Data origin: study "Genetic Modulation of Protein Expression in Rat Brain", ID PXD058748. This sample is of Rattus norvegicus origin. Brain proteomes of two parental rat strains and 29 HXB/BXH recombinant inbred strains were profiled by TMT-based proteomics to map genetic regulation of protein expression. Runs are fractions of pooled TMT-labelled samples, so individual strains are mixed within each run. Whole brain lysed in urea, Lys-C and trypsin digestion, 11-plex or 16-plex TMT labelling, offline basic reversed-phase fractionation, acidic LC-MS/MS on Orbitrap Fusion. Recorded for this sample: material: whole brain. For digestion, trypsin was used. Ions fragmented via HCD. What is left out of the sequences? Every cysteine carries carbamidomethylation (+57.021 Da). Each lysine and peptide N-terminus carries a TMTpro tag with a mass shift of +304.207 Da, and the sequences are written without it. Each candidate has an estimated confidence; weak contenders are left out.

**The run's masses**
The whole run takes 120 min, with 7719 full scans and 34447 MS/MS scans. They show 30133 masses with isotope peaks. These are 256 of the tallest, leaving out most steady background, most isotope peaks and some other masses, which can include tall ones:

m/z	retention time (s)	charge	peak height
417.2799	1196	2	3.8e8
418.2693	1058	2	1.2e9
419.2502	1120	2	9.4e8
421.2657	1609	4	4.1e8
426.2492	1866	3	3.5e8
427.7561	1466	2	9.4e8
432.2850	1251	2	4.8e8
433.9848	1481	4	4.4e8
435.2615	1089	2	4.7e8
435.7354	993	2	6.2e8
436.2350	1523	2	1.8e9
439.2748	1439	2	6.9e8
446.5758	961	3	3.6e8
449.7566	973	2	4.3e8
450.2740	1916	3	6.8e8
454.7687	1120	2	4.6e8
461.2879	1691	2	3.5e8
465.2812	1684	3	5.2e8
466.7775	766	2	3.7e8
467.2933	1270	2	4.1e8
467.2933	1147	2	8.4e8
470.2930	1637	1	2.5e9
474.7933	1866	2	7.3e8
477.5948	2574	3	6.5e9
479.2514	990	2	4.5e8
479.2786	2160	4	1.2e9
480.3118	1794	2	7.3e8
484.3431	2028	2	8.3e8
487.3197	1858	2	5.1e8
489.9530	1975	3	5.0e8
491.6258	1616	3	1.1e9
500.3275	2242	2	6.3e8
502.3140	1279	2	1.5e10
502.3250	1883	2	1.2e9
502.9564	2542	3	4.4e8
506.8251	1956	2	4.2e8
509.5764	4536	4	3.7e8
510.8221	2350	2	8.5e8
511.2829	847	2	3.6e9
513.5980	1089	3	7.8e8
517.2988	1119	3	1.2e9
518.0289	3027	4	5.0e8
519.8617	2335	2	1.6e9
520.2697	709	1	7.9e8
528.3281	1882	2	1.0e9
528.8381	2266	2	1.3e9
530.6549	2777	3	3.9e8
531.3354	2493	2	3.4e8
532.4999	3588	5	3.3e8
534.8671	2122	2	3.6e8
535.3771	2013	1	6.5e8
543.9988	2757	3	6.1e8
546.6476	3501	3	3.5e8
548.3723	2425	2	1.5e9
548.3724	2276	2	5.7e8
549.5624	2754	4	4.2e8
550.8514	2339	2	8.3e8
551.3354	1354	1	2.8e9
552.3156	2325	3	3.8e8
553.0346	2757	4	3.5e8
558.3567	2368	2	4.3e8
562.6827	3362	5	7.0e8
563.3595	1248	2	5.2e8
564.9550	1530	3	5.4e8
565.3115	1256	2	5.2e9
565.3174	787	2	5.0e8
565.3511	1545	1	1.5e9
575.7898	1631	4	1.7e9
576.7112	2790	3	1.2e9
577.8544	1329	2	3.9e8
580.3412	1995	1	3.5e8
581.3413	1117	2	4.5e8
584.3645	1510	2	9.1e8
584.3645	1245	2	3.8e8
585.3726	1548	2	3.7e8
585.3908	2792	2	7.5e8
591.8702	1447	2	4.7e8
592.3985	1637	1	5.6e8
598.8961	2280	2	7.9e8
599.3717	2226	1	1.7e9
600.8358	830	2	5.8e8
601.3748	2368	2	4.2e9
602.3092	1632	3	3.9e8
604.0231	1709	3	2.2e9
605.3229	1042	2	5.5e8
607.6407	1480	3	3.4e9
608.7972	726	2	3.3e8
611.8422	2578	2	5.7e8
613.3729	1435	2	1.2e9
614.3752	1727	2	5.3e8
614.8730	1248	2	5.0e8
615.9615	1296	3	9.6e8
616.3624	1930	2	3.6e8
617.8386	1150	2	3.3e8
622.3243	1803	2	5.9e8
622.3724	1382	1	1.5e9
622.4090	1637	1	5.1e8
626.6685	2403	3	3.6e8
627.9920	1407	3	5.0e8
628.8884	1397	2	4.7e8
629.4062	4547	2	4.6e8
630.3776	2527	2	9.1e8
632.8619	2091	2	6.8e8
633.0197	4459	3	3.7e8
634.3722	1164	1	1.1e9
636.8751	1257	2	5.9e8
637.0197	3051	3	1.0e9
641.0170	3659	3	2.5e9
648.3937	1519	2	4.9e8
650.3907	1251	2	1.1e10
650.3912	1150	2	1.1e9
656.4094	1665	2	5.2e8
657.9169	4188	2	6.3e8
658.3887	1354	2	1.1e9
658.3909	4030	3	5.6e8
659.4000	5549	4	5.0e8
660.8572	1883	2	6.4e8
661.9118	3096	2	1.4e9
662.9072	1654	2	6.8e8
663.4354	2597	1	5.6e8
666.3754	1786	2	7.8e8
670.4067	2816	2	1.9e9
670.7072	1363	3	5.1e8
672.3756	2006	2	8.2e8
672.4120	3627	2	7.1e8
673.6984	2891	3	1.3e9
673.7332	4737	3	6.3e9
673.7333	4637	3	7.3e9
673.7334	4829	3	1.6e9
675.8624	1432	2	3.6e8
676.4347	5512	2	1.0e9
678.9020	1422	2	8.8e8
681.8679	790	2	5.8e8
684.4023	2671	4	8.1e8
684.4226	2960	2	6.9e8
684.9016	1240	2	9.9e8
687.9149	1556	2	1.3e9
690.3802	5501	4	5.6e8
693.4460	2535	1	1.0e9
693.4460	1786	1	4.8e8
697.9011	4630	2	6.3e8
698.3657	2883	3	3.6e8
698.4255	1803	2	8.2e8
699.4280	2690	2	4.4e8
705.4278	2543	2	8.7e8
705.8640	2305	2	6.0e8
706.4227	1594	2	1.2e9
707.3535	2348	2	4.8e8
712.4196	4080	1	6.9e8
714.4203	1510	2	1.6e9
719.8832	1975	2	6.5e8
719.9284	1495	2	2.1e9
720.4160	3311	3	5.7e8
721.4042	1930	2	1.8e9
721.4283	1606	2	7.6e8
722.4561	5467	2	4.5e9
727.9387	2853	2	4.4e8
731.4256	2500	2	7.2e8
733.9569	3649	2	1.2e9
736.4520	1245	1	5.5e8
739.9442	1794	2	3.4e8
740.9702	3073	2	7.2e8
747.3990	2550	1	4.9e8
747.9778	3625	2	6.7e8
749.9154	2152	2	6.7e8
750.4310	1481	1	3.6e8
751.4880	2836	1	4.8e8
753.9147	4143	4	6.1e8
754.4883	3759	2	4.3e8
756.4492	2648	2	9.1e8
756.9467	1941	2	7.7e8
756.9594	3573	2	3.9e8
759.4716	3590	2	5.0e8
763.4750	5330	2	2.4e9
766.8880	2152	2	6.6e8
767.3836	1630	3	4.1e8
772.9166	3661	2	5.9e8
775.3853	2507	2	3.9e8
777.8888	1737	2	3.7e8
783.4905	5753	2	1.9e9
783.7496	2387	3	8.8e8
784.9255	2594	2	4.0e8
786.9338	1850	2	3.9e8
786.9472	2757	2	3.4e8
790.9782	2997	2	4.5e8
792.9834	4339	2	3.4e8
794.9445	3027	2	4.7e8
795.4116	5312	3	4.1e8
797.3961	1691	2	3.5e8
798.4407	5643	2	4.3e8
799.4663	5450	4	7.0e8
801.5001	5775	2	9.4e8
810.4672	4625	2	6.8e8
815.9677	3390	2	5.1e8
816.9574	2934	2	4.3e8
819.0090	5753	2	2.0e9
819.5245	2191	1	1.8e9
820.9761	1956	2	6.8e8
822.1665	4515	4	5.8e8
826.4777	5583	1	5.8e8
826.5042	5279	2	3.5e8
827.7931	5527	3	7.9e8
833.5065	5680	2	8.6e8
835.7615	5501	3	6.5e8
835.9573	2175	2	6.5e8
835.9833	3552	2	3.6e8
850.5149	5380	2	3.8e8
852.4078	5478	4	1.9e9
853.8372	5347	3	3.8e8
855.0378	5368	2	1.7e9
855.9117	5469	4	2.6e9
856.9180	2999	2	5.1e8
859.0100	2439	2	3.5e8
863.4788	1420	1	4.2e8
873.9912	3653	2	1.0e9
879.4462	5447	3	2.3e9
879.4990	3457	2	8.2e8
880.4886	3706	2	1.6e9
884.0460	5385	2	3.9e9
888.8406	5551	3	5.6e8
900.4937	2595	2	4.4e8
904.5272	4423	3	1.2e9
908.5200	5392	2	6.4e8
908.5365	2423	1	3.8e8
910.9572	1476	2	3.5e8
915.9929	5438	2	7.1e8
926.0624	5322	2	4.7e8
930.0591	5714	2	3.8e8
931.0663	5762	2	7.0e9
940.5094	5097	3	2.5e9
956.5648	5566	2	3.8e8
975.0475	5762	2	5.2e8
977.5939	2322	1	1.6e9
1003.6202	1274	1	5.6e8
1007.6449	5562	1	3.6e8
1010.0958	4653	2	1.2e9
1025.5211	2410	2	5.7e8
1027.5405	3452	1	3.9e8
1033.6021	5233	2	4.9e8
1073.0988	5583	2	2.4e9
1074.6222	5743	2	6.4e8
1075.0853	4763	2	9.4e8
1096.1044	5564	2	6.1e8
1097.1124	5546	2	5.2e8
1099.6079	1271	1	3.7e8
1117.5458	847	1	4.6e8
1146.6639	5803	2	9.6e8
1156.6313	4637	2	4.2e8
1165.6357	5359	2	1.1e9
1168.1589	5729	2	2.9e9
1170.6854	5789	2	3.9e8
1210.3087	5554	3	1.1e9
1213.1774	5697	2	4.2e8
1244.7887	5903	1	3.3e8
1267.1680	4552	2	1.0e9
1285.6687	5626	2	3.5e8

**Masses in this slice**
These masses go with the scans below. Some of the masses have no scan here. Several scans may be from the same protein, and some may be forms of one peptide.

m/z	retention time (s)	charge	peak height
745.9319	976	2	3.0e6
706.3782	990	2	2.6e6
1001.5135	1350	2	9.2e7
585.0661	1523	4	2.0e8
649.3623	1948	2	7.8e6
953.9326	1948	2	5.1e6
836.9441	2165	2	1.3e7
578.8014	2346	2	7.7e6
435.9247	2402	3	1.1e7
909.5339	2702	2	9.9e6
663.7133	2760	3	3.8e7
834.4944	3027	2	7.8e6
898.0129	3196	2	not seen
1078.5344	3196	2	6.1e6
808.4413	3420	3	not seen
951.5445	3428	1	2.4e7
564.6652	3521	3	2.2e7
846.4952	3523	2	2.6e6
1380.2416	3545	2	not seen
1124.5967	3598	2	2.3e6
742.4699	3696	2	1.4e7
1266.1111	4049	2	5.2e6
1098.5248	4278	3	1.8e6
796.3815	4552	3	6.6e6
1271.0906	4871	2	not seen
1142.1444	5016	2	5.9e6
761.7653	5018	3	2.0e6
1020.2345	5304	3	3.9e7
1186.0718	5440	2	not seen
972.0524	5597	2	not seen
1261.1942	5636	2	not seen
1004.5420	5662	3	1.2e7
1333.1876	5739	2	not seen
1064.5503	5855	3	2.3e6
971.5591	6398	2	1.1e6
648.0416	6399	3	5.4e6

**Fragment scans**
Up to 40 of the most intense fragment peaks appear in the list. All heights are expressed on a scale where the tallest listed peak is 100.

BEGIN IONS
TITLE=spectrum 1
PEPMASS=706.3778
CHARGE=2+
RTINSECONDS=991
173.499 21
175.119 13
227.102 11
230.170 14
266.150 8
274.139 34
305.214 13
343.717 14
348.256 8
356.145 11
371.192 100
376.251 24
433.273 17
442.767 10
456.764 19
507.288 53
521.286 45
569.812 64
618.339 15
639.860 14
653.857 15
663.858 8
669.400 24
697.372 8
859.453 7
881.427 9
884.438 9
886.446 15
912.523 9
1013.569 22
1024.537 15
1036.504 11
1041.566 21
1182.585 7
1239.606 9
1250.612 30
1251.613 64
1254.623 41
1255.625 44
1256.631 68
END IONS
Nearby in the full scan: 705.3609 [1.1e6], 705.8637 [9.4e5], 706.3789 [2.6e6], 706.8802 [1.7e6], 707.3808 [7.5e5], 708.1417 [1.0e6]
Suggested sequence: AGPRPEEPPAS
Certainty: almost certain
From: Kaptin (Actin binding protein) (Predicted), isoform CRA_a (Kptn, B2RYG4)
Peaks accounted for: 274.139 -> y3; 371.192 -> y4; 1036.504 -> y10; 376.251 -> b1; 433.273 -> b2; 912.523 -> b6; 456.764 -> b6²⁺; 1041.566 -> b7; 521.286 -> b7²⁺; 569.812 -> b8²⁺; 618.339 -> b9²⁺; 653.857 -> b10²⁺; 669.400 -> b4-NH3; 1024.537 -> b7-NH3; 348.256 -> a1; 1013.569 -> a7; 697.372 -> prec-H2O²⁺; 227.102 -> internal PE; 266.150 -> internal PPA; 356.145 -> internal PEE; 305.214 -> whole tag

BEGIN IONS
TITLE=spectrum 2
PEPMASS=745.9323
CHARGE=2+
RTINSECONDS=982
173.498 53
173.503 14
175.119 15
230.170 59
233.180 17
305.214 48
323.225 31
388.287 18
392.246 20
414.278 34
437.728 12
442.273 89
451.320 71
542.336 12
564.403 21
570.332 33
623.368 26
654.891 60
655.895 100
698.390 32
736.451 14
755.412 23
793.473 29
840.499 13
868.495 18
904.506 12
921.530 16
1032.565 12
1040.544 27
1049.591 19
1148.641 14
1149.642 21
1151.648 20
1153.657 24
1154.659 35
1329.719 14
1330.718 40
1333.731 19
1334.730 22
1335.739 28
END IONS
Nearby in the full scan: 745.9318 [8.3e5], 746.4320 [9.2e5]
Suggested sequence: HQQGLGDK
Certainty: almost certain
From: Kaptin (Actin binding protein) (Predicted), isoform CRA_a (Kptn, B2RYG4)
Peaks accounted for: 451.320 -> y1; 623.368 -> y3; 736.451 -> y4; 793.473 -> y5; 921.530 -> y6; 1049.591 -> y7; 442.273 -> b1; 570.332 -> b2; 698.390 -> b3; 755.412 -> b4; 868.495 -> b5; 1040.544 -> b7; 904.506 -> y6-NH3; 1032.565 -> y7-NH3; 414.278 -> a1; 542.336 -> a2; 840.499 -> a5; 305.214 -> whole tag

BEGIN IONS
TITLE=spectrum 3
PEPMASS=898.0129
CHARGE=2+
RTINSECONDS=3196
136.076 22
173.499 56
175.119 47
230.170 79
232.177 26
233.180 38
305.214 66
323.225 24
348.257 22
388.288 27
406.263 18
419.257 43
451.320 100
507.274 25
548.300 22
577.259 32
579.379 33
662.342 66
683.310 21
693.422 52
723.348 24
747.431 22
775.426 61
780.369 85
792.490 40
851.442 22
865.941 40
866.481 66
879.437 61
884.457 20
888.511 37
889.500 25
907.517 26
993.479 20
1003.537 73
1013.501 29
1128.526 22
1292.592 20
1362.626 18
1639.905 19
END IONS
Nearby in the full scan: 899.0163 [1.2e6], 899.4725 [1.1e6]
Suggested sequence: NENLLDVNQK
Certainty: almost certain
From: Ribosomal protein S6 kinase related (Bltp2, F1LSX1)
Peaks accounted for: 451.320 -> y1; 579.379 -> y2; 693.422 -> y3; 792.490 -> y4; 907.517 -> y5; 419.257 -> b1; 548.300 -> b2; 662.342 -> b3; 775.426 -> b4; 888.511 -> b5; 1003.537 -> b6; 747.431 -> a4; 889.500 -> prec-NH3²⁺; 305.214 -> whole tag

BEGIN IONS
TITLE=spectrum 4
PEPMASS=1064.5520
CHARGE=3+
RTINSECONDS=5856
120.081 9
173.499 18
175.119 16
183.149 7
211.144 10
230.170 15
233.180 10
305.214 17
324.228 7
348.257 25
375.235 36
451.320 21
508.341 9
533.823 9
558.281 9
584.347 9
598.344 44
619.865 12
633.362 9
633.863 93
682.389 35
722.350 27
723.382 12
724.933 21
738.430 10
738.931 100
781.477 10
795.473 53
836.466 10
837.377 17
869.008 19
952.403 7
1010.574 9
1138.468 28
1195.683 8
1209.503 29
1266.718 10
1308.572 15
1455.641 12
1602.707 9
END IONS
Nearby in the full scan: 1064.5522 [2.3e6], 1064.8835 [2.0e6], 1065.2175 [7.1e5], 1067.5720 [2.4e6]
Suggested sequence: AKEEEAPLLFFVAGEDDMTDSLR
Certainty: almost certain
From: Nucleoredoxin (Nxn, A0A8I6A4C2)
Peaks accounted for: 175.119 -> y1; 375.235 -> y3; 722.350 -> y6; 837.377 -> y7; 952.403 -> y8; 1138.468 -> y10; 1209.503 -> y11; 1308.572 -> y12; 1455.641 -> y13; 1602.707 -> y14; 533.823 -> b4²⁺; 1195.683 -> b5; 598.344 -> b5²⁺; 1266.718 -> b6; 633.863 -> b6²⁺; 682.389 -> b7²⁺; 738.931 -> b8²⁺; 795.473 -> b9²⁺; 869.008 -> b10²⁺; 348.257 -> a1; 183.149 -> internal PL-CO; 211.144 -> internal PL; 324.228 -> internal PLL; 120.081 -> F immonium; 305.214 -> whole tag

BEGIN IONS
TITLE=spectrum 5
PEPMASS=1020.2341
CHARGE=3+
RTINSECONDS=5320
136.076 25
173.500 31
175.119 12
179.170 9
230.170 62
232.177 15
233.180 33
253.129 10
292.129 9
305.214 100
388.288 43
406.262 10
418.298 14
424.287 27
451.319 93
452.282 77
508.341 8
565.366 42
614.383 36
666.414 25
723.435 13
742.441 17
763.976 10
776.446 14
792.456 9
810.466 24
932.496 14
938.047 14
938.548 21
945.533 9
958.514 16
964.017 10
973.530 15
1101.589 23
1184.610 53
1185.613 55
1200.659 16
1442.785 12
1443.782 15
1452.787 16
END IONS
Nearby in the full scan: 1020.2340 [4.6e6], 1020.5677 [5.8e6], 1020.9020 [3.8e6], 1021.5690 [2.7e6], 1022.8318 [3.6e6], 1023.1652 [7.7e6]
Suggested sequence: FLTGSYQVLEKPESEQYK
Certainty: almost certain
From: Arf-GAP with GTPase, ANK repeat and PH domain-containing protein 2 (Agap2, Q8CGU4)
Peaks accounted for: 451.319 -> y1; 614.383 -> y2; 742.441 -> y3; 958.514 -> y5; 1184.610 -> y7; 452.282 -> b1; 565.366 -> b2; 666.414 -> b3; 723.435 -> b4; 810.466 -> b5; 973.530 -> b6; 1101.589 -> b7; 1200.659 -> b8; 1442.785 -> b10; 938.047 -> b11²⁺; 792.456 -> b5-H2O; 424.287 -> a1; 945.533 -> a6; 292.129 -> internal YQ; 136.076 -> Y immonium; 305.214 -> whole tag; 938.548 -> b11²⁺ M+1; 1185.613 -> y7 M+1; 1443.782 -> b10 M+1

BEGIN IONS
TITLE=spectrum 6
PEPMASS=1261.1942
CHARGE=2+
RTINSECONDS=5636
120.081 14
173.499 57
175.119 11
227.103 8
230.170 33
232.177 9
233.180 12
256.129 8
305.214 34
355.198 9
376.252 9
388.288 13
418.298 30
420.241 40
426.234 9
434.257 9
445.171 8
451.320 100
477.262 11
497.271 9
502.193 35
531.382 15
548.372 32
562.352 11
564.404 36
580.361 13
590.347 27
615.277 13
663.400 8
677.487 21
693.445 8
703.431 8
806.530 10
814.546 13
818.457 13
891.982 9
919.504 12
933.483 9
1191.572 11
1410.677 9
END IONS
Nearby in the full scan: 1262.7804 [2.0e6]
Suggested sequence: DGLLDDEEFALANHLIK
Certainty: almost certain
From: EH domain-containing protein 1 (Ehd1, Q641Z6)
Peaks accounted for: 451.320 -> y1; 564.404 -> y2; 677.487 -> y3; 814.546 -> y4; 420.241 -> b1; 477.262 -> b2; 590.347 -> b3; 703.431 -> b4; 818.457 -> b5; 933.483 -> b6; 1191.572 -> b8; 562.352 -> a3; 120.081 -> F immonium; 305.214 -> whole tag

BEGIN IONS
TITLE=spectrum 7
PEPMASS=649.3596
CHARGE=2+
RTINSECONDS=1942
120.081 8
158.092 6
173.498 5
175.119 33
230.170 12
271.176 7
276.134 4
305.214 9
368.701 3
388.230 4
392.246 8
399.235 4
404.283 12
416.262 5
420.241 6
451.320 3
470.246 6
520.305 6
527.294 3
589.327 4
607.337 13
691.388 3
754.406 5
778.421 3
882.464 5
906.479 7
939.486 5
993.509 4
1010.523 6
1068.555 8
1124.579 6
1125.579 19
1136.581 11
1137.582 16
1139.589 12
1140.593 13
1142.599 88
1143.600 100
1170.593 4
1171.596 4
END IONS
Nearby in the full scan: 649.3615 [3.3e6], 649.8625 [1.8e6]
Suggested sequence: SGASFQGALR
Certainty: almost certain
From: Isoform WB of Plasma membrane calcium-transporting ATPase 2 (Atp2b2, P11506-1) (or a close relative)
Peaks accounted for: 175.119 -> y1; 416.262 -> y4; 691.388 -> y6; 778.421 -> y7; 906.479 -> y9; 392.246 -> b1; 520.305 -> b3; 607.337 -> b4; 754.406 -> b5; 882.464 -> b6; 939.486 -> b7; 1010.523 -> b8; 158.092 -> y1-NH3; 271.176 -> y2-NH3; 399.235 -> y4-NH3; 527.294 -> y5-NH3; 589.327 -> b4-H2O; 120.081 -> F immonium; 305.214 -> whole tag

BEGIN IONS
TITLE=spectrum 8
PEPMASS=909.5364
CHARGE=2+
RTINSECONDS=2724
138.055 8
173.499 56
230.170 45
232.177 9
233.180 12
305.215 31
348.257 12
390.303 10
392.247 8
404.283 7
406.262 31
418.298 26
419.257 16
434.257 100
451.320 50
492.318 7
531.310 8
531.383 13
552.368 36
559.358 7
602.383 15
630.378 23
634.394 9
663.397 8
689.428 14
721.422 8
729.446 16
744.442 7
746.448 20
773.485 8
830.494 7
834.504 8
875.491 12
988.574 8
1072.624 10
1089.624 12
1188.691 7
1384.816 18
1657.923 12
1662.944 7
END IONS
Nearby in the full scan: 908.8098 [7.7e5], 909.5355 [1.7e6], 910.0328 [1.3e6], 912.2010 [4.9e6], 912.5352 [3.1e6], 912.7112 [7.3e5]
Suggested sequence: EPVVTLEGHTK
Certainty: almost certain
From: Coronin-1A (Coro1a, Q91ZN1)
Peaks accounted for: 451.320 -> y1; 552.368 -> y2; 689.428 -> y3; 746.448 -> y4; 875.491 -> y5; 988.574 -> y6; 1089.624 -> y7; 1188.691 -> y8; 1384.816 -> y10; 434.257 -> b1; 531.310 -> b2; 630.378 -> b3; 729.446 -> b4; 830.494 -> b5; 1072.624 -> b7; 406.262 -> a1; 602.383 -> a3; 305.215 -> whole tag

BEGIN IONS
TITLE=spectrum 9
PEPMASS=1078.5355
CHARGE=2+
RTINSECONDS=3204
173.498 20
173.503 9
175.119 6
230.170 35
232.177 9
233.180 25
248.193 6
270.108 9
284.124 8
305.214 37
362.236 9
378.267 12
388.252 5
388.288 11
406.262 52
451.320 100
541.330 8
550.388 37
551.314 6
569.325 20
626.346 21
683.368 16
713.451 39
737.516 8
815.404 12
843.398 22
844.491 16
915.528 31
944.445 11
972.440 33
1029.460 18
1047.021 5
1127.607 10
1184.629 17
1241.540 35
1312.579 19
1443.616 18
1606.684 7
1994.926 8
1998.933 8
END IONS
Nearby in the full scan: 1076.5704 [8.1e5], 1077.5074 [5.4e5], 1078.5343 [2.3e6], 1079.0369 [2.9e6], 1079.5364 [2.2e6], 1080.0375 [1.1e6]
Suggested sequence: TYGGCEGPDAMYVK
Certainty: almost certain
From: Elongin-C (Eloc, P83941)
Peaks accounted for: 451.320 -> y1; 550.388 -> y2; 713.451 -> y3; 844.491 -> y4; 915.528 -> y5; 1127.607 -> y7; 1184.629 -> y8; 406.262 -> b1; 569.325 -> b2; 626.346 -> b3; 683.368 -> b4; 843.398 -> b5; 972.440 -> b6; 1029.460 -> b7; 1241.540 -> b9; 1312.579 -> b10; 1443.616 -> b11; 1606.684 -> b12; 551.314 -> b2-H2O; 378.267 -> a1; 541.330 -> a2; 815.404 -> a5; 944.445 -> a6; 270.108 -> internal GPD; 284.124 -> internal EGP; 305.214 -> whole tag

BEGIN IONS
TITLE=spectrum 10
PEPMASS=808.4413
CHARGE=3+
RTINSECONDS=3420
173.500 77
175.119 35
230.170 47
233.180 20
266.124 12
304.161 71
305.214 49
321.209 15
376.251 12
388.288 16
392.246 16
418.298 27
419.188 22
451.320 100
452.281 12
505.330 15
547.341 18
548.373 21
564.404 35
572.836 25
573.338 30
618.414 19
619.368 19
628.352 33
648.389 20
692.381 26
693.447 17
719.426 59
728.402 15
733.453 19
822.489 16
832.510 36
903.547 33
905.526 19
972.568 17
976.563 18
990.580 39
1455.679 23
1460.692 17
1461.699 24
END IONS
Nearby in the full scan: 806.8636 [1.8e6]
Suggested sequence: LETAIASHQQAM[Oxidation]EELK
Certainty: almost certain
From: CAP-Gly domain-containing linker protein 1 (Clip1, Q9JK25)
Peaks accounted for: 451.320 -> y1; 564.404 -> y2; 693.447 -> y3; 822.489 -> y4; 418.298 -> b1; 547.341 -> b2; 648.389 -> b3; 719.426 -> b4; 832.510 -> b5; 903.547 -> b6; 990.580 -> b7; 628.352 -> b9²⁺; 692.381 -> b10²⁺; 905.526 -> y5-CH4SO; 976.563 -> y6-CH4SO; 972.568 -> b7-H2O; 266.124 -> internal HQ; 305.214 -> whole tag

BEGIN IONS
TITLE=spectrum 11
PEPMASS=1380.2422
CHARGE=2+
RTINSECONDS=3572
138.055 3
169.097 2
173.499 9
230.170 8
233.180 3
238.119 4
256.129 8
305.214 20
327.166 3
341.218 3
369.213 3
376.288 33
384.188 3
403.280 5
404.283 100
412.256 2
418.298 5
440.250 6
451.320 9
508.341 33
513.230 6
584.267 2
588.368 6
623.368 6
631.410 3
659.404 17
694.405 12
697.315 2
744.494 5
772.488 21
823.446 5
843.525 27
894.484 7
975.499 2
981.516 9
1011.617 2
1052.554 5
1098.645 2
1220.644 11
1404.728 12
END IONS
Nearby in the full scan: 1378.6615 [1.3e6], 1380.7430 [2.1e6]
Suggested sequence: VPSALAPASQEPSPAASAEADGK
Certainty: almost certain
From: Dynamin-1-like protein (Dnm1l, O35303)
Peaks accounted for: 451.320 -> y1; 508.341 -> y2; 623.368 -> y3; 694.405 -> y4; 823.446 -> y5; 894.484 -> y6; 981.516 -> y7; 1052.554 -> y8; 1220.644 -> y10; 1404.728 -> y12; 404.283 -> b1; 588.368 -> b3; 659.404 -> b4; 772.488 -> b5; 843.525 -> b6; 1011.617 -> b8; 1098.645 -> b9; 376.288 -> a1; 631.410 -> a4; 744.494 -> a5; 169.097 -> internal AP; 238.119 -> internal PSA-H2O; 256.129 -> internal PSA; 327.166 -> internal APAS; 369.213 -> internal PSAL; 384.188 -> internal PASQ; 440.250 -> internal PSALA; 513.230 -> internal PASQE; 305.214 -> whole tag

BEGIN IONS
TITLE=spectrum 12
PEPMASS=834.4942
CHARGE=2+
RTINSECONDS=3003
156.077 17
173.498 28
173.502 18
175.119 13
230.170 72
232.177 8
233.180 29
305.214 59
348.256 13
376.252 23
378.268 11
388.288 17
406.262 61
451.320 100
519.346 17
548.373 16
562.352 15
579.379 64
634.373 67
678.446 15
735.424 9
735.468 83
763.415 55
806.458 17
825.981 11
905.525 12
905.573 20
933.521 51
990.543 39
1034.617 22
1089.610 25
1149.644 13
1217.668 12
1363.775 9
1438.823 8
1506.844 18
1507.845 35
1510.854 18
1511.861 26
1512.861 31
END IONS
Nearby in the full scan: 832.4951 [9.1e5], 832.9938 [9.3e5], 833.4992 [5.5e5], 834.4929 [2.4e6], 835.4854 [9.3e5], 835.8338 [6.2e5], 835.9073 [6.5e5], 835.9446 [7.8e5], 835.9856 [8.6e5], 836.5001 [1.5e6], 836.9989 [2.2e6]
Suggested sequence: TLDEAVGVQK
Certainty: almost certain
From: Ribosomal protein S6 kinase related (Bltp2, F1LSX1)
Peaks accounted for: 451.320 -> y1; 579.379 -> y2; 678.446 -> y3; 735.468 -> y4; 905.573 -> y6; 1034.617 -> y7; 1149.644 -> y8; 406.262 -> b1; 519.346 -> b2; 634.373 -> b3; 763.415 -> b4; 933.521 -> b6; 990.543 -> b7; 1089.610 -> b8; 1217.668 -> b9; 562.352 -> y2-NH3; 378.268 -> a1; 735.424 -> a4; 905.525 -> a6; 825.981 -> prec-NH3²⁺; 305.214 -> whole tag

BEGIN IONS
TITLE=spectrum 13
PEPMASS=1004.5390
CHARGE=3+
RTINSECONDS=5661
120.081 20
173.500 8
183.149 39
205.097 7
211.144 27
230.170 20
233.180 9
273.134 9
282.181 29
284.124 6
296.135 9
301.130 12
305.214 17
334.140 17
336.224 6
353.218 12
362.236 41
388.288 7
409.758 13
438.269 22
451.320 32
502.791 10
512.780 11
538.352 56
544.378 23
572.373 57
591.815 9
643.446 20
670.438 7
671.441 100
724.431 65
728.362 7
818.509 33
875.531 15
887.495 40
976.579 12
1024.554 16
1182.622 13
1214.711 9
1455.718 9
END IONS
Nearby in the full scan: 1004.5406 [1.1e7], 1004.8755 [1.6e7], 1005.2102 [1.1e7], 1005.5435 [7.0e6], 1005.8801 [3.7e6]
Suggested sequence: GPLVFGEPIAASLGTDGTHYWSK
Certainty: almost certain
From: Dihydropyrimidinase-related protein 1 (Crmp1, Q62950)
Peaks accounted for: 451.320 -> y1; 538.352 -> y2; 724.431 -> y3; 887.495 -> y4; 1024.554 -> y5; 512.780 -> y5²⁺; 1182.622 -> y7; 591.815 -> y7²⁺; 1455.718 -> y10; 728.362 -> y10²⁺; 362.236 -> b1; 572.373 -> b3; 671.441 -> b4; 818.509 -> b5; 875.531 -> b6; 1214.711 -> b9; 544.378 -> a3; 643.446 -> a4; 183.149 -> internal PL-CO; 205.097 -> internal FG; 211.144 -> internal PL; 273.134 -> internal HY-CO; 282.181 -> internal PIA; 284.124 -> internal GEP; 296.135 -> internal GTH; 301.130 -> internal HY; 334.140 -> internal FGE; 353.218 -> internal PIAA; 120.081 -> F immonium; 305.214 -> whole tag

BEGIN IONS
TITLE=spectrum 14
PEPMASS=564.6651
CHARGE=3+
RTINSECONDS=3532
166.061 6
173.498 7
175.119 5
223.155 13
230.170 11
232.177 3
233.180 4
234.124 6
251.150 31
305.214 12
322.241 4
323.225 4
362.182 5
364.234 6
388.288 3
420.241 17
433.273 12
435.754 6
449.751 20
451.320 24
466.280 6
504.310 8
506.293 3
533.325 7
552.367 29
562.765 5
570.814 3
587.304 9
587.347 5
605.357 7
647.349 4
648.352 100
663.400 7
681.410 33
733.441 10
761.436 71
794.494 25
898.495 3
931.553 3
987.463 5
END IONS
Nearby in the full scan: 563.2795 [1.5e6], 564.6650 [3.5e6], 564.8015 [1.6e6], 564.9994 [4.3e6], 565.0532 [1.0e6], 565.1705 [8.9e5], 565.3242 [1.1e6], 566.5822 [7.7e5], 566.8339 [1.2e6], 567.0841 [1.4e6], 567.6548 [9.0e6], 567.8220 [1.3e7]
Suggested sequence: DIDLHLETK
Certainty: almost certain
From: Transmembrane protein 161B (Tmem161b, A0A8I5Y238)
Peaks accounted for: 451.320 -> y1; 552.367 -> y2; 681.410 -> y3; 794.494 -> y4; 931.553 -> y5; 466.280 -> y5²⁺; 420.241 -> b1; 533.325 -> b2; 648.352 -> b3; 761.436 -> b4; 898.495 -> b5; 449.751 -> b5²⁺; 506.293 -> b6²⁺; 570.814 -> b7²⁺; 663.400 -> y3-H2O; 733.441 -> a4; 223.155 -> internal LH-CO; 251.150 -> internal LH; 364.234 -> internal LHL; 305.214 -> whole tag

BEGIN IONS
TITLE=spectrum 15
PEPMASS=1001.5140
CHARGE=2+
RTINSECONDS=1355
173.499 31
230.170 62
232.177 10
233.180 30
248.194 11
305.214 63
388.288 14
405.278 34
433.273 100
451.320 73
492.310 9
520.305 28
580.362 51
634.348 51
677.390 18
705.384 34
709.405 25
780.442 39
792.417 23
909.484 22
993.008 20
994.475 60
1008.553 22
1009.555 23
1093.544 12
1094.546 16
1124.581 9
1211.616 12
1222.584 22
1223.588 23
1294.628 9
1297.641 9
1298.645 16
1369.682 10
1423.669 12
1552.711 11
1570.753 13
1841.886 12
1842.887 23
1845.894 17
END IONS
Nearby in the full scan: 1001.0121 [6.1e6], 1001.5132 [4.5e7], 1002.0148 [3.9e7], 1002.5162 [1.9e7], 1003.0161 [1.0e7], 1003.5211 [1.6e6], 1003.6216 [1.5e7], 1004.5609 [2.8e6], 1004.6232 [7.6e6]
Suggested sequence: QSNASSDVEAEEK
Certainty: almost certain
From: PC4 and SFRS1-interacting protein (Psip1, Q812D1)
Peaks accounted for: 451.320 -> y1; 580.362 -> y2; 709.405 -> y3; 780.442 -> y4; 909.484 -> y5; 1008.553 -> y6; 1297.641 -> y9; 433.273 -> b1; 520.305 -> b2; 634.348 -> b3; 705.384 -> b4; 792.417 -> b5; 994.475 -> b7; 1093.544 -> b8; 1222.584 -> b9; 405.278 -> a1; 492.310 -> a2; 677.390 -> a4; 993.008 -> prec-NH3²⁺; 305.214 -> whole tag; 1009.555 -> y6 M+1; 1094.546 -> b8 M+1; 1223.588 -> b9 M+1

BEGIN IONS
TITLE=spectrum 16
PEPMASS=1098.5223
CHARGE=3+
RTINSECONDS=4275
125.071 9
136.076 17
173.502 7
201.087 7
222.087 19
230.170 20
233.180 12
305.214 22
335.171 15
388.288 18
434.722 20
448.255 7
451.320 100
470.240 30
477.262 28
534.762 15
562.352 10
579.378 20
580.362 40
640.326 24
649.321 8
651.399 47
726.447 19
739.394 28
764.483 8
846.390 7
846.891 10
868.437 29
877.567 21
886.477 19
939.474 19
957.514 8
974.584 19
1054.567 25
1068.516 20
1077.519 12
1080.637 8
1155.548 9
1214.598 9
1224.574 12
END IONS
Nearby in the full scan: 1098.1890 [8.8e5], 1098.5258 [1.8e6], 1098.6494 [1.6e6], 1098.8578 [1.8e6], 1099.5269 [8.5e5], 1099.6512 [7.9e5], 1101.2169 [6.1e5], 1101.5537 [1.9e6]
Suggested sequence: GDYVEAESSYSQALQM[Oxidation]CPACFQK
Certainty: almost certain
From: Tetratricopeptide repeat domain 1 (Ttc1, A0ABK0LFF9)
Peaks accounted for: 451.320 -> y1; 579.378 -> y2; 726.447 -> y3; 886.477 -> y4; 957.514 -> y5; 1054.567 -> y6; 1214.598 -> y7; 477.262 -> b2; 640.326 -> b3; 739.394 -> b4; 868.437 -> b5; 939.474 -> b6; 1068.516 -> b7; 1155.548 -> b8; 562.352 -> y2-NH3; 1224.574 -> b9-H2O; 201.087 -> internal EA; 136.076 -> Y immonium; 305.214 -> whole tag

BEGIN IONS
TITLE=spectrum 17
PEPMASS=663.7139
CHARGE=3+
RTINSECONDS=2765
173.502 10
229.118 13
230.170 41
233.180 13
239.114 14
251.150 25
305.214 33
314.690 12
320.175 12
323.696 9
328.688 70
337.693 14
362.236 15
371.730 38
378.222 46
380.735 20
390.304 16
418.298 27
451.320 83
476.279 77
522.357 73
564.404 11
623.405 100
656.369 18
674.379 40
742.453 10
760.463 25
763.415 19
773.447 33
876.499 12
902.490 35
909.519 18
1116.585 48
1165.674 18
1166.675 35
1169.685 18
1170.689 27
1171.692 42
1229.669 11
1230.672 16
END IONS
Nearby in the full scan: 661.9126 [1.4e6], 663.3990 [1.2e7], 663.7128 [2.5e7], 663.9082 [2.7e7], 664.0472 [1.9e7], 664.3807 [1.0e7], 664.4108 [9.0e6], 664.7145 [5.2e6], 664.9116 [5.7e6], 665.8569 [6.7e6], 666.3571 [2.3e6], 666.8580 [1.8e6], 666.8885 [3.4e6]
Suggested sequence: GNPTVEVDLHTAK
Certainty: almost certain
From: Gamma-enolase (Eno2, P07323) (or a close relative)
Peaks accounted for: 451.320 -> y1; 522.357 -> y2; 623.405 -> y3; 760.463 -> y4; 380.735 -> y4²⁺; 362.236 -> b1; 476.279 -> b2; 674.379 -> b4; 773.447 -> b5; 902.490 -> b6; 1116.585 -> b8; 1229.669 -> b9; 742.453 -> y4-H2O; 371.730 -> y4-H2O²⁺; 656.369 -> b4-H2O; 229.118 -> internal VE; 239.114 -> internal HT; 251.150 -> internal LH; 305.214 -> whole tag; 1230.672 -> b9 M+1

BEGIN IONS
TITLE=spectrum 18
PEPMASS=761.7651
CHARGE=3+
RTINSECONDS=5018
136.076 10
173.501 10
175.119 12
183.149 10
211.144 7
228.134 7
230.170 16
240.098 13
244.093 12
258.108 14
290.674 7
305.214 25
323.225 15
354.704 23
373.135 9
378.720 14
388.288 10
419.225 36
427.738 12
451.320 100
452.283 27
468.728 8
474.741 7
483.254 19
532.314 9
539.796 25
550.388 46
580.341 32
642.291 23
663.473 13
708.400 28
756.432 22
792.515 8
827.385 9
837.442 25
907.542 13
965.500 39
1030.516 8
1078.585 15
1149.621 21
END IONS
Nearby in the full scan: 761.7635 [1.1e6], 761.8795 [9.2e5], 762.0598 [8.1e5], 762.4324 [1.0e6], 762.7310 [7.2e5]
Suggested sequence: FQQEQLAVQDELVK
Certainty: almost certain
From: MICOS complex subunit Mic25 (Chchd6, D4A7N1)
Peaks accounted for: 451.320 -> y1; 550.388 -> y2; 663.473 -> y3; 792.515 -> y4; 907.542 -> y5; 452.283 -> b1; 580.341 -> b2; 708.400 -> b3; 837.442 -> b4; 965.500 -> b5; 1078.585 -> b6; 1149.621 -> b7; 228.134 -> internal VQ; 240.098 -> internal QE-H2O; 244.093 -> internal QD; 258.108 -> internal QE; 373.135 -> internal QDE; 305.214 -> whole tag

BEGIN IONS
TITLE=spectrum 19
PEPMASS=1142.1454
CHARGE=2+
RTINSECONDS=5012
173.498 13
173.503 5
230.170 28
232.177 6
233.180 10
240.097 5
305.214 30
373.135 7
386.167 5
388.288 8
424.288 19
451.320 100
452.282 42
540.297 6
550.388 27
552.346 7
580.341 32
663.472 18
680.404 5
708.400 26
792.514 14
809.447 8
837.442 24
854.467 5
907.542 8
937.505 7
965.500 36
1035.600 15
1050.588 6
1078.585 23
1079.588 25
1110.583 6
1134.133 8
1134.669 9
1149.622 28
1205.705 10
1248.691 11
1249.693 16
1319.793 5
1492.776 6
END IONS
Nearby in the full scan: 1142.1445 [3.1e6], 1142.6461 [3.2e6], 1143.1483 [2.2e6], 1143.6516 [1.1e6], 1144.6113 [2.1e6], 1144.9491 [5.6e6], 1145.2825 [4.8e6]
Same neutral mass as scan 18, at another charge and at about the same time. Shared peaks include scan 18's b5, b6, b7, y1, y2, y3, y4 and y5.
Suggested sequence: FQQEQLAVQDELVK
Certainty: almost certain
From: MICOS complex subunit Mic25 (Chchd6, D4A7N1)
Peaks accounted for: 451.320 -> y1; 550.388 -> y2; 663.472 -> y3; 792.514 -> y4; 907.542 -> y5; 1035.600 -> y6; 1134.669 -> y7; 1205.705 -> y8; 452.282 -> b1; 580.341 -> b2; 708.400 -> b3; 837.442 -> b4; 965.500 -> b5; 1078.585 -> b6; 1149.622 -> b7; 1248.691 -> b8; 424.288 -> a1; 552.346 -> a2; 680.404 -> a3; 809.447 -> a4; 937.505 -> a5; 1050.588 -> a6; 373.135 -> internal QDE; 386.167 -> internal QQE; 305.214 -> whole tag; 1079.588 -> b6 M+1; 1249.693 -> b8 M+1

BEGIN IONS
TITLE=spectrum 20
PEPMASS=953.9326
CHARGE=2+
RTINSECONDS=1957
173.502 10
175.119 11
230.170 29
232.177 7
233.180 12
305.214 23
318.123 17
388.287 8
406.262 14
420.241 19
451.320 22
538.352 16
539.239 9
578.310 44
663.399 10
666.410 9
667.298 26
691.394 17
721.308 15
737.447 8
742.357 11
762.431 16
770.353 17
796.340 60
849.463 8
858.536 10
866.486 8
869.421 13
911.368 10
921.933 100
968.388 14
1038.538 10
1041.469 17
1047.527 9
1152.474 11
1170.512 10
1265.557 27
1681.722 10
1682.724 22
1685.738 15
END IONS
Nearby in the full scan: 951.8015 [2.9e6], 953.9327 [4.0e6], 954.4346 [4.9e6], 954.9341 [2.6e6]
Suggested sequence: TGDIASM[Oxidation]DEQGFCR
Certainty: almost certain
From: Medium-chain acyl-CoA ligase ACSF2, mitochondrial (Acsf2, Q499N5)
Peaks accounted for: 175.119 -> y1; 539.239 -> y4; 667.298 -> y5; 796.340 -> y6; 911.368 -> y7; 406.262 -> b1; 578.310 -> b3; 691.394 -> b4; 762.431 -> b5; 849.463 -> b6; 318.123 -> y2-NH3; 1152.474 -> y10-CH4SO; 1265.557 -> y11-CH4SO; 1047.527 -> b8-CH4SO; 663.399 -> a4; 921.933 -> prec-CH4SO²⁺; 305.214 -> whole tag

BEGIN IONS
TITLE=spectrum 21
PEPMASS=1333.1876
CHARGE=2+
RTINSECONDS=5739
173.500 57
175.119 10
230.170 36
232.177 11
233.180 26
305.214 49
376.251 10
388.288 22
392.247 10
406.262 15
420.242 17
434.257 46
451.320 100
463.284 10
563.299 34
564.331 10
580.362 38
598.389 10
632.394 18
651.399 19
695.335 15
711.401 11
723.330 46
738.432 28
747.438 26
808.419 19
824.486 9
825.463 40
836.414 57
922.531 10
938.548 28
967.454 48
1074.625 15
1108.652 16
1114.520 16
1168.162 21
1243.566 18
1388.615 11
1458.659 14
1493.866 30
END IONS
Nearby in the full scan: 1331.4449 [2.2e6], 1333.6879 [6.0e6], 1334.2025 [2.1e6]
Suggested sequence: EECLMFESGAVAVLSSAEK
Certainty: almost certain
From: Synaptojanin-1 (Synj1, Q62910)
Peaks accounted for: 451.320 -> y1; 580.362 -> y2; 651.399 -> y3; 738.432 -> y4; 825.463 -> y5; 938.548 -> y6; 1108.652 -> y8; 434.257 -> b1; 563.299 -> b2; 723.330 -> b3; 836.414 -> b4; 967.454 -> b5; 1114.520 -> b6; 1243.566 -> b7; 1458.659 -> b10; 406.262 -> a1; 695.335 -> a3; 808.419 -> a4; 305.214 -> whole tag

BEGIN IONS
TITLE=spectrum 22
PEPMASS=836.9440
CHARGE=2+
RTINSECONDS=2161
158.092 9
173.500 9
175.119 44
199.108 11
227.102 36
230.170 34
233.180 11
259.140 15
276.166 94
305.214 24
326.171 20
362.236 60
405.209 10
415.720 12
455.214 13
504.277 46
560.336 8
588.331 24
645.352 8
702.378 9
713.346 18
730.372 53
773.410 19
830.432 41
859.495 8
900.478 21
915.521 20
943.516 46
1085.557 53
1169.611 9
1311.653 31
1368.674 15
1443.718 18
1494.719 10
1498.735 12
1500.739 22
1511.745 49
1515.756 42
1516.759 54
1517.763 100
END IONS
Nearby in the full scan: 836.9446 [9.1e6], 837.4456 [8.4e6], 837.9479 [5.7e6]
Suggested sequence: GPEGQGLPEVETR
Certainty: almost certain
From: Coiled-coil domain-containing protein 93 (Ccdc93, Q5BJT7)
Peaks accounted for: 175.119 -> y1; 276.166 -> y2; 405.209 -> y3; 504.277 -> y4; 730.372 -> y6; 900.478 -> y8; 1085.557 -> y10; 1311.653 -> y12; 362.236 -> b1; 588.331 -> b3; 645.352 -> b4; 773.410 -> b5; 830.432 -> b6; 943.516 -> b7; 1169.611 -> b9; 158.092 -> y1-NH3; 259.140 -> y2-NH3; 713.346 -> y6-NH3; 560.336 -> a3; 915.521 -> a7; 199.108 -> internal PE-CO; 227.102 -> internal PE; 326.171 -> internal PEV; 455.214 -> internal PEVE; 305.214 -> whole tag

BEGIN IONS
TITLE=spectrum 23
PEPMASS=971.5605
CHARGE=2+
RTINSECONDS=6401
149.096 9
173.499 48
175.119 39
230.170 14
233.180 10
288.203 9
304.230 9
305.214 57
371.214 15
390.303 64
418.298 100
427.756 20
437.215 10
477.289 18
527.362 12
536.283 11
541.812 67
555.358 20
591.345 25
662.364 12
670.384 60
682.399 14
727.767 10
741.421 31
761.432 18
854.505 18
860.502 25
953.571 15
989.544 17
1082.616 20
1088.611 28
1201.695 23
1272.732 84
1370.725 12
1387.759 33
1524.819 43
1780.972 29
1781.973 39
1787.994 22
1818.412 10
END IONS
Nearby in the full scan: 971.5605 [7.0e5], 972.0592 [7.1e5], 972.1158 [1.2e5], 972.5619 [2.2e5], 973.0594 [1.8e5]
Suggested sequence: LHDAIVEVVTCLLR
Certainty: almost certain
From: Dynamin-1-like protein (Dnm1l, O35303)
Peaks accounted for: 175.119 -> y1; 288.203 -> y2; 662.364 -> y5; 761.432 -> y6; 860.502 -> y7; 989.544 -> y8; 1088.611 -> y9; 1201.695 -> y10; 1272.732 -> y11; 1387.759 -> y12; 1524.819 -> y13; 418.298 -> b1; 555.358 -> b2; 670.384 -> b3; 741.421 -> b4; 854.505 -> b5; 953.571 -> b6; 1082.616 -> b7; 541.812 -> b7²⁺; 591.345 -> b8²⁺; 1370.725 -> y12-NH3; 682.399 -> b10-H2O²⁺; 390.303 -> a1; 527.362 -> a2; 437.215 -> internal HDAI; 305.214 -> whole tag

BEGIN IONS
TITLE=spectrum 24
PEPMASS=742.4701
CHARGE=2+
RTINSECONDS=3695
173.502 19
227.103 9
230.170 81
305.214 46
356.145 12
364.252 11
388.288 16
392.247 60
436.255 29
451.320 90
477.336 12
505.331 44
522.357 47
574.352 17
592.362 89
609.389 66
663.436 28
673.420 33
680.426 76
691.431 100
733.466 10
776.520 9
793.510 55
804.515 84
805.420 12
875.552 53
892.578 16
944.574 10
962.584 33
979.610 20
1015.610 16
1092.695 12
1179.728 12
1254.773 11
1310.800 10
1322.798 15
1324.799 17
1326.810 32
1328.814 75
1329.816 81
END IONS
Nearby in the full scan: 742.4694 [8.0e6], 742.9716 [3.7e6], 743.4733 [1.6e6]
Suggested sequence: SLSVIASAK
Certainty: almost certain
From: Metabotropic glycine receptor (Gpr158, D4A6L0)
Peaks accounted for: 451.320 -> y1; 522.357 -> y2; 609.389 -> y3; 680.426 -> y4; 793.510 -> y5; 892.578 -> y6; 979.610 -> y7; 1092.695 -> y8; 392.247 -> b1; 505.331 -> b2; 592.362 -> b3; 691.431 -> b4; 804.515 -> b5; 875.552 -> b6; 962.584 -> b7; 574.352 -> b3-H2O; 673.420 -> b4-H2O; 944.574 -> b7-H2O; 1015.610 -> b8-H2O; 364.252 -> a1; 477.336 -> a2; 663.436 -> a4; 776.520 -> a5; 733.466 -> prec-H2O²⁺; 305.214 -> whole tag

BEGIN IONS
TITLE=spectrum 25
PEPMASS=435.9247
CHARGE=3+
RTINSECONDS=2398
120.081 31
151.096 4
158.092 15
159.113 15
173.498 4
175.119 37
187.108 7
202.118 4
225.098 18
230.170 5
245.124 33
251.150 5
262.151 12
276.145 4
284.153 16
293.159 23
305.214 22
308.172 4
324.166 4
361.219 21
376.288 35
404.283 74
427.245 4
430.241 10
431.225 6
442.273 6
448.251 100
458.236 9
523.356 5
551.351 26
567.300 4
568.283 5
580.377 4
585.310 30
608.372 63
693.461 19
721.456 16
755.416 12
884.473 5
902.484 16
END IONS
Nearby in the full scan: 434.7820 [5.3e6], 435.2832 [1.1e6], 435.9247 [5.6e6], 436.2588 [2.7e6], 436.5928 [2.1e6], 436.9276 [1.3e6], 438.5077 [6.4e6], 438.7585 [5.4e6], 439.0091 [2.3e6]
Suggested sequence: VFGLHSVSR
Certainty: almost certain
From: Dihydropyrimidinase-related protein 1 (Crmp1, Q62950)
Peaks accounted for: 175.119 -> y1; 262.151 -> y2; 361.219 -> y3; 448.251 -> y4; 585.310 -> y5; 293.159 -> y5²⁺; 755.416 -> y7; 902.484 -> y8; 404.283 -> b1; 551.351 -> b2; 608.372 -> b3; 721.456 -> b4; 158.092 -> y1-NH3; 245.124 -> y2-NH3; 430.241 -> y4-H2O; 431.225 -> y4-NH3; 567.300 -> y5-H2O; 568.283 -> y5-NH3; 284.153 -> y5-H2O²⁺; 884.473 -> y8-H2O; 376.288 -> a1; 523.356 -> a2; 580.377 -> a3; 693.461 -> a4; 159.113 -> internal SV-CO; 187.108 -> internal SV; 225.098 -> internal HS; 251.150 -> internal LH; 308.172 -> internal GLH; 324.166 -> internal HSV; 120.081 -> F immonium; 305.214 -> whole tag

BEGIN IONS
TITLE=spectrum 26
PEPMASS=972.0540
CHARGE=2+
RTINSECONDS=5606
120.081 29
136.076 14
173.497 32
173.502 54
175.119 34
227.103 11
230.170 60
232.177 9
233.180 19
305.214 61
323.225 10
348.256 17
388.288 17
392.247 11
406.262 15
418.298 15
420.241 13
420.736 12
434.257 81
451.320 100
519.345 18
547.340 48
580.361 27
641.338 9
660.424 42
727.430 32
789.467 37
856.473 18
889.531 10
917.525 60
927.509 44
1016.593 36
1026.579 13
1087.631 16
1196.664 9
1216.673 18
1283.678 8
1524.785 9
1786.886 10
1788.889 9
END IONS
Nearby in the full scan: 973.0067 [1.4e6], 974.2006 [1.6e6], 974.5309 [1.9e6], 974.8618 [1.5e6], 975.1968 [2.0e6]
Suggested sequence: ELLEQVAEFEK
Certainty: almost certain
From: Leucine zipper transcription factor-like protein 1 (Lztfl1, Q562C6)
Peaks accounted for: 451.320 -> y1; 580.361 -> y2; 727.430 -> y3; 856.473 -> y4; 927.509 -> y5; 1026.579 -> y6; 1283.678 -> y8; 434.257 -> b1; 547.340 -> b2; 660.424 -> b3; 789.467 -> b4; 917.525 -> b5; 1016.593 -> b6; 1087.631 -> b7; 1216.673 -> b8; 406.262 -> a1; 519.345 -> a2; 889.531 -> a5; 120.081 -> F immonium; 305.214 -> whole tag

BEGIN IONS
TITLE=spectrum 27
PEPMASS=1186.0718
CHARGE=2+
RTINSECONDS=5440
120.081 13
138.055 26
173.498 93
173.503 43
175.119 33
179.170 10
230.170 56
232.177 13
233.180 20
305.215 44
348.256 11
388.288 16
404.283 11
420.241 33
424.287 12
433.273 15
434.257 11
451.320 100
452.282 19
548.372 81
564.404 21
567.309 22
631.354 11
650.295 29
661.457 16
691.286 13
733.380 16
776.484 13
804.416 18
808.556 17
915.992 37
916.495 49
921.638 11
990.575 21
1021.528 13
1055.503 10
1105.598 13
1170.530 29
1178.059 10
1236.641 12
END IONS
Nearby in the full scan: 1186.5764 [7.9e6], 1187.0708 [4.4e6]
Suggested sequence: DDDSNFHMDFIVAASNLR
Certainty: highly likely
From: Ubiquitin-like modifier-activating enzyme 1 (Uba1, Q5U300)
Peaks accounted for: 175.119 -> y1; 631.354 -> y6; 990.575 -> y9; 1105.598 -> y10; 1236.641 -> y11; 420.241 -> b1; 650.295 -> b3; 691.286 -> b9²⁺; 120.081 -> F immonium; 305.215 -> whole tag

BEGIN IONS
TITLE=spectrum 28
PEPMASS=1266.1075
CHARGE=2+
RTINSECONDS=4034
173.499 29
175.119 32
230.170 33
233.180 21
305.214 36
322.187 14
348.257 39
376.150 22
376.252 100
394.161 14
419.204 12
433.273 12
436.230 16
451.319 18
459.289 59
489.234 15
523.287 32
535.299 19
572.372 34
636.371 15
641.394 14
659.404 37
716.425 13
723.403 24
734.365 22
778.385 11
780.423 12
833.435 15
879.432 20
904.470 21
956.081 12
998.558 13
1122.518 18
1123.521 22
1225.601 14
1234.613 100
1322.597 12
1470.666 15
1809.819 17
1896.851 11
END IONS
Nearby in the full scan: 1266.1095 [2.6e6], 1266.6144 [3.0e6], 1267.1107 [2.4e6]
Suggested sequence: AM[Oxidation]LSGPGQFAENETNEVNFR
Certainty: almost certain
From: Elongin-C (Eloc, P83941)
Peaks accounted for: 175.119 -> y1; 322.187 -> y2; 436.230 -> y3; 535.299 -> y4; 778.385 -> y6; 879.432 -> y7; 1122.518 -> y9; 1322.597 -> y11; 376.252 -> b1; 523.287 -> b2; 636.371 -> b3; 723.403 -> b4; 780.423 -> b5; 419.204 -> y3-NH3; 459.289 -> b2-CH4SO; 572.372 -> b3-CH4SO; 659.404 -> b4-CH4SO; 716.425 -> b5-CH4SO; 998.558 -> b8-CH4SO; 348.257 -> a1; 305.214 -> whole tag; 1123.521 -> y9 M+1

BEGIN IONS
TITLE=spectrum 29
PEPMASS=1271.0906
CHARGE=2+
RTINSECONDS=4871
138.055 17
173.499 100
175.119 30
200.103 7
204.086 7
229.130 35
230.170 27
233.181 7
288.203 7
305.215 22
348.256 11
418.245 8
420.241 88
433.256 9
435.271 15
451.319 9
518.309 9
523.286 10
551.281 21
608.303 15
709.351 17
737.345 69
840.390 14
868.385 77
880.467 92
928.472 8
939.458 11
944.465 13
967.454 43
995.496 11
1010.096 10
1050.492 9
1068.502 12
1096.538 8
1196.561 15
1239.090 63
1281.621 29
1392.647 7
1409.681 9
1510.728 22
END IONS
Suggested sequence: DMGEMVTQGQTDAQYM[Oxidation]FLR
Certainty: almost certain
From: Spectrin beta chain (Sptbn1, A6JQC5)
Peaks accounted for: 175.119 -> y1; 288.203 -> y2; 435.271 -> y3; 944.465 -> y7; 420.241 -> b1; 551.281 -> b2; 608.303 -> b3; 737.345 -> b4; 868.385 -> b5; 967.454 -> b6; 1068.502 -> b7; 1196.561 -> b8; 418.245 -> y3-NH3; 518.309 -> y4-CH4SO; 880.467 -> y7-CH4SO; 995.496 -> y8-CH4SO; 1096.538 -> y9-CH4SO; 1281.621 -> y11-CH4SO; 1409.681 -> y12-CH4SO; 1510.728 -> y13-CH4SO; 1050.492 -> b7-H2O; 523.286 -> a2; 709.351 -> a4; 840.390 -> a5; 939.458 -> a6; 1239.090 -> prec-CH4SO²⁺; 200.103 -> internal AQ; 305.215 -> whole tag

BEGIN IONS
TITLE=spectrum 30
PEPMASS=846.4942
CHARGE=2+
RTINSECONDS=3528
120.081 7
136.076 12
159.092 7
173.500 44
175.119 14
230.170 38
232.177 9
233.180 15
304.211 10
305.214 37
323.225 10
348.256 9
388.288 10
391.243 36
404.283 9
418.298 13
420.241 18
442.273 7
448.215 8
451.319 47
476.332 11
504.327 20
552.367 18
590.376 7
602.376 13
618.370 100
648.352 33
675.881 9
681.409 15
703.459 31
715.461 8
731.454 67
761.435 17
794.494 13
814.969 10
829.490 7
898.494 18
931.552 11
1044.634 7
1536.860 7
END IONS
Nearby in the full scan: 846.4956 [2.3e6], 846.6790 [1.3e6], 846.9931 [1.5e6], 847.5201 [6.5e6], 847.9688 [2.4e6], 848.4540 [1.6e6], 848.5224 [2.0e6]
Same neutral mass as scan 14, in a different charge state and at about the same time. Shared peaks include that scan's b3, b4, b5, y1, y2, y3, y4 and y5.
Suggested sequence: DIDLHLETK
Certainty: almost certain
From: Transmembrane protein 161B (Tmem161b, A0A8I5Y238)
Peaks accounted for: 451.319 -> y1; 552.367 -> y2; 681.409 -> y3; 794.494 -> y4; 931.552 -> y5; 1044.634 -> y6; 420.241 -> b1; 648.352 -> b3; 761.435 -> b4; 898.494 -> b5; 305.214 -> whole tag

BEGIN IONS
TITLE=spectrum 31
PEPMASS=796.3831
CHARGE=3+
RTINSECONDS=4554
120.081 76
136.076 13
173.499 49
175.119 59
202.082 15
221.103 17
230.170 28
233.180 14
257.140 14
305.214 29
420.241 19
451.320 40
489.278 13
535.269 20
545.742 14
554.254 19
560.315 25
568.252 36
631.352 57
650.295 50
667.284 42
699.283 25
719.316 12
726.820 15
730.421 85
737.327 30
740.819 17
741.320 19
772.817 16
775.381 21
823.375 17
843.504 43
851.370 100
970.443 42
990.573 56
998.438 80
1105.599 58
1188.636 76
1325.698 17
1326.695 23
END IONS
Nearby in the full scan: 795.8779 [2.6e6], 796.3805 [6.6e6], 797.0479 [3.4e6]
Relative to scan 27, this peptide measures about 16.00 Da heavier. The peaks in common include scan 27's b1, b3, y1, y6, y9 and y10. Moved by the same mass, divided by the ion's charge: that scan's b9²⁺ to 699.283.
Suggested sequence: DDDSNFHM[Oxidation]DFIVAASNLR
Certainty: almost certain
From: Ubiquitin-like modifier-activating enzyme 1 (Uba1, Q5U300)
Peaks accounted for: 175.119 -> y1; 489.278 -> y4; 560.315 -> y5; 631.352 -> y6; 730.421 -> y7; 843.504 -> y8; 990.573 -> y9; 1105.599 -> y10; 420.241 -> b1; 535.269 -> b2; 650.295 -> b3; 737.327 -> b4; 851.370 -> b5; 998.438 -> b6; 568.252 -> b7²⁺; 699.283 -> b9²⁺; 772.817 -> b10²⁺; 1188.636 -> y11-CH4SO; 1325.698 -> y12-CH4SO; 719.316 -> b4-H2O; 823.375 -> a5; 970.443 -> a6; 202.082 -> internal SN; 120.081 -> F immonium; 305.214 -> whole tag; 1326.695 -> y12-CH4SO M+1

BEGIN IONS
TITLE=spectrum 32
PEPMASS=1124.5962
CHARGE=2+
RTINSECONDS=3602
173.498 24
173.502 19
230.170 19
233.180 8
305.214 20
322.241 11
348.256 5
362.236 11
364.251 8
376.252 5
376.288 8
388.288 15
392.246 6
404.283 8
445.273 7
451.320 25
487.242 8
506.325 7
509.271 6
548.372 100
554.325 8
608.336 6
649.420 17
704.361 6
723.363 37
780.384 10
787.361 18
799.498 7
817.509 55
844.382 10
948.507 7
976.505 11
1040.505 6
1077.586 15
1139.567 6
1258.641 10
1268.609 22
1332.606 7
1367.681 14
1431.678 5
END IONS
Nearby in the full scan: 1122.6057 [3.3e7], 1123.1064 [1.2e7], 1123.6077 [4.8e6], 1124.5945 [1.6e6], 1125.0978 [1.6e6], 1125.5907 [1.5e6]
Suggested sequence: GM[Oxidation]YDGPVYEVPATPK
Certainty: almost certain
From: Dihydropyrimidinase-related protein 1 (Crmp1, Q62950)
Peaks accounted for: 451.320 -> y1; 548.372 -> y2; 649.420 -> y3; 817.509 -> y5; 362.236 -> b1; 509.271 -> b2; 787.361 -> b4; 844.382 -> b5; 1040.505 -> b7; 1332.606 -> b9; 1431.678 -> b10; 799.498 -> y5-H2O; 445.273 -> b2-CH4SO; 608.336 -> b3-CH4SO; 723.363 -> b4-CH4SO; 780.384 -> b5-CH4SO; 976.505 -> b7-CH4SO; 1139.567 -> b8-CH4SO; 1268.609 -> b9-CH4SO; 1367.681 -> b10-CH4SO; 305.214 -> whole tag

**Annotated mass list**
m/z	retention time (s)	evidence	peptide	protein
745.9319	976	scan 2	HQQGLGDK	Kptn
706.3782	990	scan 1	AGPRPEEPPAS	Kptn
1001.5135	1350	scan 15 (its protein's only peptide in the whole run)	QSNASSDVEAEEK	Psip1 (rests on one peptide)
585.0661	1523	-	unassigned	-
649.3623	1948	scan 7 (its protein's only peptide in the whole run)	SGASFQGALR	Atp2b2 (or a close relative) (rests on one peptide)
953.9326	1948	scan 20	TGDIASM[Oxidation]DEQGFCR	Acsf2
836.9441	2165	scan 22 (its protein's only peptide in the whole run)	GPEGQGLPEVETR	Ccdc93 (rests on one peptide)
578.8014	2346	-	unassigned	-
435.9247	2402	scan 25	VFGLHSVSR	Crmp1
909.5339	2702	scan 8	EPVVTLEGHTK	Coro1a
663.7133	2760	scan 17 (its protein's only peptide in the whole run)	GNPTVEVDLHTAK	Eno2 (or a close relative) (rests on one peptide)
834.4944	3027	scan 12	TLDEAVGVQK	Bltp2
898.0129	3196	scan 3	NENLLDVNQK	Bltp2
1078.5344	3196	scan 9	TYGGCEGPDAMYVK	Eloc
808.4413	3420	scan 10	LETAIASHQQAM[Oxidation]EELK	Clip1
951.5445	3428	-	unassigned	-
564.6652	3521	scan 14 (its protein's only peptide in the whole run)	DIDLHLETK	Tmem161b (rests on one peptide)
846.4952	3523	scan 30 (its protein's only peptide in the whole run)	DIDLHLETK	Tmem161b (rests on one peptide)
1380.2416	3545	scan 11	VPSALAPASQEPSPAASAEADGK	Dnm1l
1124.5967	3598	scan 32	GM[Oxidation]YDGPVYEVPATPK	Crmp1
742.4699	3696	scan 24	SLSVIASAK	Gpr158
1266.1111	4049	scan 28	AM[Oxidation]LSGPGQFAENETNEVNFR	Eloc
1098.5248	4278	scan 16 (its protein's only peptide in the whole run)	GDYVEAESSYSQALQM[Oxidation]CPACFQK	Ttc1 (rests on one peptide)
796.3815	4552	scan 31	DDDSNFHM[Oxidation]DFIVAASNLR	Uba1
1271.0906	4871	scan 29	DMGEMVTQGQTDAQYM[Oxidation]FLR	Sptbn1
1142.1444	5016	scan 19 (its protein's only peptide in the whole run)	FQQEQLAVQDELVK	Chchd6 (rests on one peptide)
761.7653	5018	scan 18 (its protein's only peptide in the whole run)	FQQEQLAVQDELVK	Chchd6 (rests on one peptide)
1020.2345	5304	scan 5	FLTGSYQVLEKPESEQYK	Agap2
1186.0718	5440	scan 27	DDDSNFHMDFIVAASNLR	Uba1
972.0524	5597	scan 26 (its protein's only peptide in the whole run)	ELLEQVAEFEK	Lztfl1 (rests on one peptide)
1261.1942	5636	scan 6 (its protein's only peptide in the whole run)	DGLLDDEEFALANHLIK	Ehd1 (rests on one peptide)
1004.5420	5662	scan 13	GPLVFGEPIAASLGTDGTHYWSK	Crmp1
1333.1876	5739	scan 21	EECLMFESGAVAVLSSAEK	Synj1
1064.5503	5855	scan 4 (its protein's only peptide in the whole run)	AKEEEAPLLFFVAGEDDMTDSLR	Nxn (rests on one peptide)
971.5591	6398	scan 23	LHDAIVEVVTCLLR	Dnm1l
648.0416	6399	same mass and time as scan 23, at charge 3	LHDAIVEVVTCLLR	Dnm1l

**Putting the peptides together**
- Scans 1 and 2: 2 peptides of Kaptin (Actin binding protein) (Predicted), isoform CRA_a (Kptn, B2RYG4). These scans cover residues 412-430 of its 430 residues.
- Scans 3 and 12: 2 peptides of Ribosomal protein S6 kinase related (Bltp2, F1LSX1). These scans cover residues 837-846 and 1848-1857 of its 2234 residues.
- Scans 9 and 28: 2 peptides of Elongin-C (Eloc, P83941). These scans cover residues 7-20 and 44-63 of its 112 residues.
- Scans 11 and 23: 2 peptides of Dynamin-1-like protein (Dnm1l, O35303). These scans cover residues 473-486 and 549-571 of its 755 residues.
- Scans 13, 25 and 32: 3 peptides of Dihydropyrimidinase-related protein 1 (Crmp1, Q62950). These scans cover residues 271-293 and 488-511 of its 572 residues.